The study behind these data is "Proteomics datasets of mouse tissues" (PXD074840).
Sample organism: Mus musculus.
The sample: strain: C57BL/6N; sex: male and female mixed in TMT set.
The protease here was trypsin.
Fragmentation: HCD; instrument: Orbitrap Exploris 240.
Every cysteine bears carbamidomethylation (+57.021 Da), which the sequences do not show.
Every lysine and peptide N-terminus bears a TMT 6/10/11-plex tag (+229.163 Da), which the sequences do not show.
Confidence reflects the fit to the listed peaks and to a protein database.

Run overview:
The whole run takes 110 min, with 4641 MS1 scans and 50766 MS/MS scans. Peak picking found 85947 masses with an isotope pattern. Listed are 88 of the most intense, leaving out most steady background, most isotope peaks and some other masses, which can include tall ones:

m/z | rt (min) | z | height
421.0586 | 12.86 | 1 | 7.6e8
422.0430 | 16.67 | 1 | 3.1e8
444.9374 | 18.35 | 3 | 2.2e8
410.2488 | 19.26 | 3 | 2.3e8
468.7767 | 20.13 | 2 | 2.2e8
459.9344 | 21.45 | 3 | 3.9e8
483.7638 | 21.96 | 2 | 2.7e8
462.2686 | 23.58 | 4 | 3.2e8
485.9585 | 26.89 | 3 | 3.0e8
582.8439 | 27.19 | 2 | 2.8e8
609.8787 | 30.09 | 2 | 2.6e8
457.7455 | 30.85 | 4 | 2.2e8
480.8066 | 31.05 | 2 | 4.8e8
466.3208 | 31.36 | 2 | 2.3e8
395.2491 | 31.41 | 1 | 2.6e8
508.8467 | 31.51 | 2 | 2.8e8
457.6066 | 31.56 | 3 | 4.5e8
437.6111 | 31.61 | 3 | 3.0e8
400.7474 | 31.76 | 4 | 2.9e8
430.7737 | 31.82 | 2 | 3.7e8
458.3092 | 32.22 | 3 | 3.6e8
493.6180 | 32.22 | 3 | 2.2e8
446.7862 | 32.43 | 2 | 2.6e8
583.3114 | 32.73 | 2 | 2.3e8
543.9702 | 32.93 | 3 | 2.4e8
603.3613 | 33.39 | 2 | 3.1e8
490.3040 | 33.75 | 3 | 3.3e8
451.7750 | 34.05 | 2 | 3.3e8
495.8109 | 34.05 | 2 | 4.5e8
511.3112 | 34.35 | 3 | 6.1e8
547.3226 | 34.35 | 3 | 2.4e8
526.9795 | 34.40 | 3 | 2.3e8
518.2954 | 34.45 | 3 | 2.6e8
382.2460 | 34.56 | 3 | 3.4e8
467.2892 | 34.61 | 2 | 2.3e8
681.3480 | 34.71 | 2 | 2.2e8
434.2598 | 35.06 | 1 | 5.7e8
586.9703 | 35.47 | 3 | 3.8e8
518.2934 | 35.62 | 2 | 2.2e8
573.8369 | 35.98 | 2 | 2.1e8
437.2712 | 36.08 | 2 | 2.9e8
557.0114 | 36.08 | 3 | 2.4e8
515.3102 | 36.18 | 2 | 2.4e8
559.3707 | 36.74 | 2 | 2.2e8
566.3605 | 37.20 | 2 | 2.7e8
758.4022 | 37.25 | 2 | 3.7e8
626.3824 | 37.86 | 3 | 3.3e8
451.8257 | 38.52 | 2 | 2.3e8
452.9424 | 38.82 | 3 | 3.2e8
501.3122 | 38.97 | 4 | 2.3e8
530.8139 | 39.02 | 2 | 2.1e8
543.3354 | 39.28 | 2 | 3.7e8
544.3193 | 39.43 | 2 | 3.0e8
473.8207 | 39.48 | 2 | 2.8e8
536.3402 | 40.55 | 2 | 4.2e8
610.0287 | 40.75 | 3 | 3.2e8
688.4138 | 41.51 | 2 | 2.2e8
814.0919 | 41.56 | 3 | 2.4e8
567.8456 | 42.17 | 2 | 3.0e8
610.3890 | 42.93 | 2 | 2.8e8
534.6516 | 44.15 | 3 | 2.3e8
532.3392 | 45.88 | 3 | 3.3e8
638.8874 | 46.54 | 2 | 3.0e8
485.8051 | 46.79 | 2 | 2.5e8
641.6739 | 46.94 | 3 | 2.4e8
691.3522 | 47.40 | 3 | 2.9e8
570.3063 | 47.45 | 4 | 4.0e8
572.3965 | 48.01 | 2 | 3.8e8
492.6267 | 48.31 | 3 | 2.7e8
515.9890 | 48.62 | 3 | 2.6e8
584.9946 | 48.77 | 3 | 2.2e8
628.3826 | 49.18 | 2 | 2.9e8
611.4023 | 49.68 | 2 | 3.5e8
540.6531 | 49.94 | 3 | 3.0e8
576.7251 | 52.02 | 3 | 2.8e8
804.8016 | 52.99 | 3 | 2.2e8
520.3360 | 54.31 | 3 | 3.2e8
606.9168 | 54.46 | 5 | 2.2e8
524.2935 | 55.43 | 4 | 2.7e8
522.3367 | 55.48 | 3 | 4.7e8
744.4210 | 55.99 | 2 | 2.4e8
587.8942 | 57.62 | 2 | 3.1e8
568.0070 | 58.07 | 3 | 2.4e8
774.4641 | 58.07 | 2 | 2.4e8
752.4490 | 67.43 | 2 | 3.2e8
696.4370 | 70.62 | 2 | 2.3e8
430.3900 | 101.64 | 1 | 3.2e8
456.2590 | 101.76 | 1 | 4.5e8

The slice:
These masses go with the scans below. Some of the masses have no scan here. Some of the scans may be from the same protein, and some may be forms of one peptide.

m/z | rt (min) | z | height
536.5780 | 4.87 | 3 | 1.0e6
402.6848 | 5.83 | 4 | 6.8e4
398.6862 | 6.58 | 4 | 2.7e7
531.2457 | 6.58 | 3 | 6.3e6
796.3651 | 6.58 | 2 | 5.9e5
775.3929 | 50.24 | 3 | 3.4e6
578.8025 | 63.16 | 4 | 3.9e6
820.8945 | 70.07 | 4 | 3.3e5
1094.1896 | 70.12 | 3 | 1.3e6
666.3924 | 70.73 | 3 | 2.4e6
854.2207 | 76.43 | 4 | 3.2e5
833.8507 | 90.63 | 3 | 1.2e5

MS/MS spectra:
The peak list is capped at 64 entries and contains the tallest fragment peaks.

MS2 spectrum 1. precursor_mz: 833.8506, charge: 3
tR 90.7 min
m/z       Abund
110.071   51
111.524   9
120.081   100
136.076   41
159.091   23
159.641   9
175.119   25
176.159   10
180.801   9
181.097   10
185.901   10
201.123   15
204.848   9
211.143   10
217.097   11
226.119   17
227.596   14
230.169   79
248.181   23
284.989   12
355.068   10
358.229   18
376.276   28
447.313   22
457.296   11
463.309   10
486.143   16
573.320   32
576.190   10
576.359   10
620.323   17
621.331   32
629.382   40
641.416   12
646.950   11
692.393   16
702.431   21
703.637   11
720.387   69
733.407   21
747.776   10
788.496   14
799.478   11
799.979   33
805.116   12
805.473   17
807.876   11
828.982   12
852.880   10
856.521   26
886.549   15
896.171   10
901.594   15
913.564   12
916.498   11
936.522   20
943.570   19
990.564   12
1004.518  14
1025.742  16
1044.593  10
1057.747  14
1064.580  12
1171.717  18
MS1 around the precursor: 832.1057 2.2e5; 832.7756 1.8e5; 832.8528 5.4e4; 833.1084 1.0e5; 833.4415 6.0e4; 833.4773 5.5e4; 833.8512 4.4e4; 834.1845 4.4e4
Proposed sequence: NINITKDLLDLLVEAK
Probability correct: 0.70
Runners-up: NLNITKDLLDLLVEAK (0.20)
The I/L forms fit the peaks equally well.
From: ATP-dependent RNA helicase DDX3X (Ddx3x, Q62167) (or a close relative)
Assignments (best match):
  230.169 tag ion
  376.276 y1
  447.313 y2
  457.296 b2
  576.359 y3
  629.382 b7++
  799.979 b10++
  856.521 b11++
  901.594 y6

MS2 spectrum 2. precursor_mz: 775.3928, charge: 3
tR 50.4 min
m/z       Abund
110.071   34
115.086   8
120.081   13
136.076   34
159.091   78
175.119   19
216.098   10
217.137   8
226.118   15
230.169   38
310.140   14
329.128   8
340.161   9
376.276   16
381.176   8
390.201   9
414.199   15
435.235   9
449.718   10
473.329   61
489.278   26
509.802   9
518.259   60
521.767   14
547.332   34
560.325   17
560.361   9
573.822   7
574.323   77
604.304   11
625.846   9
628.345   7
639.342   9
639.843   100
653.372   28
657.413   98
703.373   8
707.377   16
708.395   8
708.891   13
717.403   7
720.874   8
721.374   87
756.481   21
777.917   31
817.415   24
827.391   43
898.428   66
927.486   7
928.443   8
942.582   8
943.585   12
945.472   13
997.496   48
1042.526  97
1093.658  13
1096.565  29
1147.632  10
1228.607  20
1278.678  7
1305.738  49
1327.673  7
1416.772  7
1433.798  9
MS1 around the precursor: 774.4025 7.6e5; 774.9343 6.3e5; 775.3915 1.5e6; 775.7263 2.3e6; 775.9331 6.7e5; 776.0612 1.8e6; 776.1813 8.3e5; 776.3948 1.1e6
Proposed sequence: CQPPDAVVWPQNVDQVSR
Probability correct: 0.99
From: Probable D-lactate dehydrogenase, mitochondrial (Ldhd, Q7TNG8)
Assignments:
  159.091 imm(W)
  175.119 y1
  230.169 tag ion
  310.140 internal-PPD
  340.161 internal-PQN
  381.176 internal-PPDA
  390.201 b1
  489.278 y4
  518.259 b2
  521.767 y9++
  604.304 y5
  703.373 y6
  817.415 y7
  827.391 b5
  898.428 b6
  928.443 y8-NH3
  945.472 y8
  997.496 b7
  1042.526 y9
  1096.565 b8
  1228.607 y10
  1327.673 y11

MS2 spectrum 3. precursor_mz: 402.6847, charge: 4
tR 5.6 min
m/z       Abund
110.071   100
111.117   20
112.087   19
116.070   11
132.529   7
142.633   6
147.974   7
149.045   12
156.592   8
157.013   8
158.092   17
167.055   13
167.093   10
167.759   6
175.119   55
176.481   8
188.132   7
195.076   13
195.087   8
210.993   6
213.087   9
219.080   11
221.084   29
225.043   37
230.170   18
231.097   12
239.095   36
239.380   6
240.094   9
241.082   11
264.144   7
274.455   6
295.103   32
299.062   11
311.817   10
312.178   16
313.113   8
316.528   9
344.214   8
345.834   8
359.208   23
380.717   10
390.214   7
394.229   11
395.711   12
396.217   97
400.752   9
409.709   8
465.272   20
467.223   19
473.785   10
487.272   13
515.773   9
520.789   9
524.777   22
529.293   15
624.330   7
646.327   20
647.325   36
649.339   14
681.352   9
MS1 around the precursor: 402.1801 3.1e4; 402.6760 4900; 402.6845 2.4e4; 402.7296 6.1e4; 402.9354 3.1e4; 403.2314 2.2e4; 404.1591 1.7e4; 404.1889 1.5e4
Proposed sequence: EQHGHDESM(ox)HR
Probability correct: 0.99
From: Probable D-lactate dehydrogenase, mitochondrial (Ldhd, Q7TNG8)
Assignments:
  110.071 imm(H)
  112.087 imm(R-NH3)
  156.592 y2++
  158.092 y1-NH3
  175.119 y1
  230.170 tag ion
  311.817 b6+++
  312.178 y2
  409.709 b5++
  467.223 b6++
  487.272 b2
  624.330 b3
  681.352 b4

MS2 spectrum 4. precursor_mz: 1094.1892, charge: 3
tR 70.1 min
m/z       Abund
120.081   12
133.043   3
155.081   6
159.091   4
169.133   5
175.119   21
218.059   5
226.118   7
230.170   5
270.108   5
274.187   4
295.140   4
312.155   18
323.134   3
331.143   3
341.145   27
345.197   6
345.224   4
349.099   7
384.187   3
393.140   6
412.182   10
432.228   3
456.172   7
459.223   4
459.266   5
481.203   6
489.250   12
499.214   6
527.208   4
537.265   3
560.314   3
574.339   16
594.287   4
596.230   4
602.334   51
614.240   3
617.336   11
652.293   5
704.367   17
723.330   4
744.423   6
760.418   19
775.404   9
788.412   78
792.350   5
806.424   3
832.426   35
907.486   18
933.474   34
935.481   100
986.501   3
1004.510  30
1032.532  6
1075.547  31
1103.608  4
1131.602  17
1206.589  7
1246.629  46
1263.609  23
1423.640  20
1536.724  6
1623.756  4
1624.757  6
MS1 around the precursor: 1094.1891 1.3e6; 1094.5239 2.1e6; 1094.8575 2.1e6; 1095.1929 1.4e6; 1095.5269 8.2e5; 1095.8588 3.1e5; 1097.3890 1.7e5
Proposed sequence: DSGLWFPVDPGADASLCGMAATGASGTNAVR
Probability correct: 0.99
From: Probable D-lactate dehydrogenase, mitochondrial (Ldhd, Q7TNG8)
Assignments:
  120.081 imm(F)
  133.043 imm(C(cam))
  155.081 internal-PG
  159.091 imm(W)
  175.119 y1
  218.059 internal-CG
  226.118 internal-PGA
  230.170 tag ion
  270.108 internal-DPG
  274.187 y2
  312.155 internal-PVD
  331.143 internal-LCG
  341.145 internal-DPGA
  345.197 b1
  345.224 y3
  349.099 internal-CGM
  412.182 internal-PGADA
  432.228 b2
  459.223 internal-FPVD
  459.266 y4
  489.250 b3
  499.214 internal-PGADAS
  537.265 internal-PVDPGA
  560.314 y5
  574.339 a4
  602.334 b4
  617.336 y6
  704.367 y7
  760.418 a5
  775.404 y8
  788.412 b5
  832.426 y9
  907.486 a6
  933.474 y10
  935.481 b6
  986.501 y11-H2O
  1004.510 y11
  1032.532 b7
  1075.547 y12
  1103.608 a8
  1131.602 b8
  1206.589 y13
  1246.629 b9
  1263.609 y14
  1423.640 y15
  1536.724 y16
  1623.756 y17
  1624.757 y17 iso1

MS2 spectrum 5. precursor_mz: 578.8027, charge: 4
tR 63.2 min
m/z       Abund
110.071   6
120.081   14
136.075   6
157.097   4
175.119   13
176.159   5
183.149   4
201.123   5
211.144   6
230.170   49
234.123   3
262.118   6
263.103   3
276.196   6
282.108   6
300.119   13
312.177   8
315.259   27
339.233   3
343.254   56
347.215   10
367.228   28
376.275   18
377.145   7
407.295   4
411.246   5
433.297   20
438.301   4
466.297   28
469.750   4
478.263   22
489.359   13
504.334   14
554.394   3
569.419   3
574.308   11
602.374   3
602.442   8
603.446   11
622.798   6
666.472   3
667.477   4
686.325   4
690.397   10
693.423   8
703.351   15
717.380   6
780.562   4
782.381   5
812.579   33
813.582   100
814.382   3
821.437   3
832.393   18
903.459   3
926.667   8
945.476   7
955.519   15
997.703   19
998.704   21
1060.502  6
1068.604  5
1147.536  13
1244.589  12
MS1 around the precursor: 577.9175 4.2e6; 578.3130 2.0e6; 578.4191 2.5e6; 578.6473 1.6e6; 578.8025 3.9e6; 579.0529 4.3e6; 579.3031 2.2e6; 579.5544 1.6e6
Proposed sequence: HVINFDLPSDIEEYVHR
Probability correct: 0.99
From: ATP-dependent RNA helicase DDX3X (Ddx3x, Q62167) (or a close relative)
Assignments:
  110.071 imm(H)
  120.081 imm(F)
  136.075 imm(Y)
  175.119 y1
  230.170 tag ion
  282.108 internal-PSD-H2O
  300.119 internal-PSD
  312.177 y2
  339.233 a1
  347.215 b4++
  367.228 b1
  377.145 internal-NFD
  411.246 y3
  438.301 a2
  466.297 b2
  469.750 b6-NH3++
  478.263 b6++
  574.308 y4
  622.798 y10++
  686.325 y5-NH3
  693.423 b4
  703.351 y5
  814.382 y6-H2O
  832.393 y6
  945.476 y7
  955.519 b6
  1060.502 y8
  1068.604 b7
  1147.536 y9
  1244.589 y10

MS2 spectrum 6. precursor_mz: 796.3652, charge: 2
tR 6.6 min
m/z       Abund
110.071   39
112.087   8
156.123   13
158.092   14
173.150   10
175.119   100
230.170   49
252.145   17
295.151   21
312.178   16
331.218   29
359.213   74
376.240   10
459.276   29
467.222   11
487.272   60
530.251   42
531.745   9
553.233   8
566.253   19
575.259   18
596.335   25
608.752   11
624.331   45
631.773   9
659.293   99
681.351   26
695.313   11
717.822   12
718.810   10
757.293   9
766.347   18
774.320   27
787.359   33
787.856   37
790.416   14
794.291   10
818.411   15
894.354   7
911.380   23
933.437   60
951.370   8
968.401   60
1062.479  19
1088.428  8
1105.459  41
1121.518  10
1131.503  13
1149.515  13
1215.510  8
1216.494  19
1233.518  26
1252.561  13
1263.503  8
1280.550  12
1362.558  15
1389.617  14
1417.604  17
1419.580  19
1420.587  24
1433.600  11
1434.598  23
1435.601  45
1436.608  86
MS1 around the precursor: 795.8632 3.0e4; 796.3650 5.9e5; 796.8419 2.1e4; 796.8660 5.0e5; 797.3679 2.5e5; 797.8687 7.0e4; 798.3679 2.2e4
Compared with scan 3, the neutral mass is about 15.99 Da lighter. Recurring here: that scan's b2, b3, b4, b6++, y1 and y2.
Proposed sequence: EQHGHDESMHR
Probability correct: 0.99
From: Probable D-lactate dehydrogenase, mitochondrial (Ldhd, Q7TNG8)
Assignments:
  110.071 imm(H)
  112.087 imm(R-NH3)
  158.092 y1-NH3
  175.119 y1
  230.170 tag ion
  295.151 y2-NH3
  312.178 y2
  331.218 a1
  359.213 b1
  459.276 a2
  467.222 b6++
  487.272 b2
  530.251 y4
  531.745 b7++
  553.233 y9++
  566.253 b8-H2O++
  575.259 b8++
  596.335 a3
  608.752 y10-NH3++
  624.331 b3
  631.773 b9-H2O++
  659.293 y5
  681.351 b4
  757.293 y6-NH3
  774.320 y6
  787.359 p-H2O++
  787.856 p-NH3++
  790.416 a5
  818.411 b5
  894.354 y7-NH3
  911.380 y7
  933.437 b6
  951.370 y8-NH3
  968.401 y8
  1062.479 b7
  1088.428 y9-NH3
  1105.459 y9
  1121.518 a8
  1131.503 b8-H2O
  1149.515 b8
  1215.510 y10-H2O
  1216.494 y10-NH3
  1233.518 y10
  1252.561 a9
  1280.550 b9
  1389.617 a10
  1417.604 b10

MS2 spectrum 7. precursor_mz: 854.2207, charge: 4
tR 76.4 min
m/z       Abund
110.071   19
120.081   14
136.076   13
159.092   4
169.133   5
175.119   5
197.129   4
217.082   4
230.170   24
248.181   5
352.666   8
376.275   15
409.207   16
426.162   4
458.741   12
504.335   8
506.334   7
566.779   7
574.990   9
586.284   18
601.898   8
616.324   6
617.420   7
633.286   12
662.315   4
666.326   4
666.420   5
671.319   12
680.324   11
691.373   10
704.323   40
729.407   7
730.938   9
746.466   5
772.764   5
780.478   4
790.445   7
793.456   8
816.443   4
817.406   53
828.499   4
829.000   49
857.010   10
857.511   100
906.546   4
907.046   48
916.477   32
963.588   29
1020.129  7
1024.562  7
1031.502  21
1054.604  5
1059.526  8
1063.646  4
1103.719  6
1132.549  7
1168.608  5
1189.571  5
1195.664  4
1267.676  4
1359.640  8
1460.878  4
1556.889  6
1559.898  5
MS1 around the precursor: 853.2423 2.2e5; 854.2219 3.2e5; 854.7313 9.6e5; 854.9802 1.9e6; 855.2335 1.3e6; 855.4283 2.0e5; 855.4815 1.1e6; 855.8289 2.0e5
Proposed sequence: GSQGGLSQDFVEALKAVVGSPHVSTASAVR as its M+1 isotope
Probability correct: 0.90
From: Probable D-lactate dehydrogenase, mitochondrial (Ldhd, Q7TNG8)
Assignments:
  110.071 imm(H)
  120.081 imm(F)
  175.119 y1
  230.170 tag ion
  616.324 b5
  691.373 y7
  729.407 b6
  790.445 y8
  816.443 b7
  1024.562 y10
  1054.604 y19++
  1059.526 b9
  1168.608 y12
  1189.571 b10-NH3
  1267.676 y13

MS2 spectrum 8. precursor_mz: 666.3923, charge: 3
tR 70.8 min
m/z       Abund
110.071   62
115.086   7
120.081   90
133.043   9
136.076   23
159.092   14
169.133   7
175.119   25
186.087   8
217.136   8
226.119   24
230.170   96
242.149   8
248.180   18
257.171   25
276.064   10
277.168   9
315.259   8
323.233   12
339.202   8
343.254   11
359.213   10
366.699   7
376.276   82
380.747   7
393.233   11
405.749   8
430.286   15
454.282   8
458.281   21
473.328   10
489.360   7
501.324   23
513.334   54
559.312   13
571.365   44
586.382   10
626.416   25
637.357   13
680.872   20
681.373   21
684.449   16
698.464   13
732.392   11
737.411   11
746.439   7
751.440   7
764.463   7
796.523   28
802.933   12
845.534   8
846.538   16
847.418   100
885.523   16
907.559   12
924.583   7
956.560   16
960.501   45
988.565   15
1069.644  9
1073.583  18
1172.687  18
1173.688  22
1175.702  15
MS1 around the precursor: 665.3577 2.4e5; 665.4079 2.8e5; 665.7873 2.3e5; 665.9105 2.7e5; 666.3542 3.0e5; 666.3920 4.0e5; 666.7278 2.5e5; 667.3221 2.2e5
Proposed sequence: TVAACDLLQGLLHK
Probability correct: 0.99
From: Serine/threonine-protein kinase Sgk2 (Sgk2, Q9QZS5)
Assignments:
  110.071 imm(H)
  133.043 imm(C(cam))
  186.087 internal-QG
  230.170 tag ion
  242.149 internal-LQ
  257.171 y2++
  276.064 internal-CD
  376.276 y1
  430.286 b2
  454.282 y6-NH3++
  473.328 a3
  501.324 b3
  513.334 y2
  626.416 y3
  732.392 b5
  796.523 y5
  802.933 b13-NH3++
  847.418 b6
  907.559 y6-NH3
  924.583 y6
  960.501 b7
  1073.583 b8
Looks chimeric with: EVILSGGAINSPQLLMLSGVGNADDLRK/5 at m/z 665.98, with b2 458.281, b3 571.365, b4 684.449, b7 885.523, b8 956.560, b9 1069.644

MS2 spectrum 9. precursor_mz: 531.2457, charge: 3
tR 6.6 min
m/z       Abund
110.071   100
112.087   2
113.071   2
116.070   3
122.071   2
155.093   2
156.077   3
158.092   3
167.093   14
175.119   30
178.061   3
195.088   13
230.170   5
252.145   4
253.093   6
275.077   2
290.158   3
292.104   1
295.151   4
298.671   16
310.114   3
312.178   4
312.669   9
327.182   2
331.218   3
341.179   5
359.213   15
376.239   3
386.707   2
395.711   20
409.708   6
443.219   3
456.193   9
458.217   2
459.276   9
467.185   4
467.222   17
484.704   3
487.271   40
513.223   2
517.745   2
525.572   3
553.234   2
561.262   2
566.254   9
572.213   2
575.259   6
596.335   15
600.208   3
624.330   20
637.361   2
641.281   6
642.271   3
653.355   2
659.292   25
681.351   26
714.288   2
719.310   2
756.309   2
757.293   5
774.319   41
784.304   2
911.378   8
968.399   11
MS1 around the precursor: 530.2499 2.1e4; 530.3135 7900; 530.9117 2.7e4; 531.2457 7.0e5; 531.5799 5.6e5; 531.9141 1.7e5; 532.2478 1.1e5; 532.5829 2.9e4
The same neutral mass as scan 6, at another charge and at about the same time. The peaks in common include that scan's b8++, y1, y2, y5, y6, y7, y8 and y9++.
Proposed sequence: EQHGHDESMHR
Probability correct: 0.99
From: Probable D-lactate dehydrogenase, mitochondrial (Ldhd, Q7TNG8)
Assignments:
  110.071 imm(H)
  112.087 imm(R-NH3)
  158.092 y1-NH3
  167.093 internal-HG-CO
  175.119 y1
  195.088 internal-HG
  230.170 tag ion
  253.093 internal-HD
  295.151 y2-NH3
  310.114 internal-GHD
  312.178 y2
  312.669 b3++
  331.218 a1
  341.179 b4++
  359.213 b1
  409.708 b5++
  443.219 y3
  456.193 y7++
  458.217 b6-H2O++
  459.276 a2
  467.222 b6++
  484.704 y8++
  487.271 b2
  513.223 y4-NH3
  525.572 p-NH3+++
  553.234 y9++
  566.254 b8-H2O++
  575.259 b8++
  596.335 a3
  624.330 b3
  641.281 y5-H2O
  642.271 y5-NH3
  653.355 a4
  659.292 y5
  681.351 b4
  756.309 y6-H2O
  757.293 y6-NH3
  774.319 y6
  911.378 y7
  968.399 y8

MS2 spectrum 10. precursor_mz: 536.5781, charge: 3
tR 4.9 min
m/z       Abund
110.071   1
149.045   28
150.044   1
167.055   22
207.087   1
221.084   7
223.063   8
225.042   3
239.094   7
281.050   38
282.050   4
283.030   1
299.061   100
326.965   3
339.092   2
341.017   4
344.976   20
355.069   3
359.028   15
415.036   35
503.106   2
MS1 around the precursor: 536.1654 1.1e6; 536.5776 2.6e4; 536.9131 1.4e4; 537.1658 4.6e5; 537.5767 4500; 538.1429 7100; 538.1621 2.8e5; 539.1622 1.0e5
Proposed sequence: EQHGHDESM(ox)HR
Probability correct: 0.60
From: Probable D-lactate dehydrogenase, mitochondrial (Ldhd, Q7TNG8), if the peptide is right
Assignments:
  110.071 imm(H)

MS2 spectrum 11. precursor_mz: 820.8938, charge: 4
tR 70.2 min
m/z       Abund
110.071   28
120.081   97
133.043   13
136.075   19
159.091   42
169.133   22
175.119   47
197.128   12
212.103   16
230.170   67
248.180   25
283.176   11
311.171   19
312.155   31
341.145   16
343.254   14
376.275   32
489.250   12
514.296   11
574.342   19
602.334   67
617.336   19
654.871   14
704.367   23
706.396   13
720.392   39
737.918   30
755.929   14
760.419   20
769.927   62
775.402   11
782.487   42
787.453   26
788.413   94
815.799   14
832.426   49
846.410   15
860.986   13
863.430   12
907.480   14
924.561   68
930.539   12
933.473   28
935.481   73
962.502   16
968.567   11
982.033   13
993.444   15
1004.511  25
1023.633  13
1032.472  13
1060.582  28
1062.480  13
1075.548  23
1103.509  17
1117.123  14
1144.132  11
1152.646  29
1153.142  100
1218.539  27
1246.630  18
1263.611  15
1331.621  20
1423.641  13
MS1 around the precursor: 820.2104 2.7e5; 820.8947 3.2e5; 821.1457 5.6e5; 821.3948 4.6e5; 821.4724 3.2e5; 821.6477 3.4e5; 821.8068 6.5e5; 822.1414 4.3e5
Same neutral mass as scan 4, in a different charge state and at about the same time. The peaks in common include scan 4's y7, y8, y9, y10, y11, y12, y14 and y15.
Proposed sequence: DSGLWFPVDPGADASLCGMAATGASGTNAVR
Probability correct: 0.99
From: Probable D-lactate dehydrogenase, mitochondrial (Ldhd, Q7TNG8)
Assignments:
  120.081 imm(F)
  133.043 imm(C(cam))
  159.091 imm(W)
  175.119 y1
  230.170 tag ion
  312.155 internal-PVD
  341.145 internal-DPGA
  489.250 b3
  574.342 a4
  602.334 b4
  617.336 y6
  704.367 y7
  760.419 a5
  775.402 y8
  788.413 b5
  832.426 y9
  907.480 a6
  933.473 y10
  935.481 b6
  1004.511 y11
  1075.548 y12
  1246.630 b9
  1263.611 y14
  1423.641 y15

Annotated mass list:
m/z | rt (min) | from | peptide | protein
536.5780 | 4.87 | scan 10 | EQHGHDESM(ox)HR (uncertain) | Ldhd, if the peptide is right
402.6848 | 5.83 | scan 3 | EQHGHDESM(ox)HR | Ldhd
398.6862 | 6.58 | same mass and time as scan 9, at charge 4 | EQHGHDESMHR | Ldhd
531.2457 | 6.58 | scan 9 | EQHGHDESMHR | Ldhd
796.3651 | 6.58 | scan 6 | EQHGHDESMHR | Ldhd
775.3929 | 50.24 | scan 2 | CQPPDAVVWPQNVDQVSR | Ldhd
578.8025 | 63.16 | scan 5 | HVINFDLPSDIEEYVHR | Ddx3x (or a close relative)
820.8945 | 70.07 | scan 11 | DSGLWFPVDPGADASLCGMAATGASGTNAVR | Ldhd
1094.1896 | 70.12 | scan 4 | DSGLWFPVDPGADASLCGMAATGASGTNAVR | Ldhd
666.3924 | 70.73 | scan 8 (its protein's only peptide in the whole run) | TVAACDLLQGLLHK | Sgk2 (rests on one peptide)
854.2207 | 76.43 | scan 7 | GSQGGLSQDFVEALKAVVGSPHVSTASAVR as its M+1 isotope | Ldhd
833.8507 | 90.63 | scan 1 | NINITKDLLDLLVEAK (I or L uncertain) | Ddx3x (or a close relative)

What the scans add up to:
- Scans 1 and 5: 2 peptides of ATP-dependent RNA helicase DDX3X (Ddx3x, Q62167). These scans cover residues 512-528 and 549-564 of its 662 residues. Each could also come from a close relative.
- Scans 2, 3, 4, 6, 7, 9 and 11: 4 peptides of Probable D-lactate dehydrogenase, mitochondrial (Ldhd, Q7TNG8). These scans cover residues 22-80 and 149-179 of its 484 residues. Scan 10 may belong here too.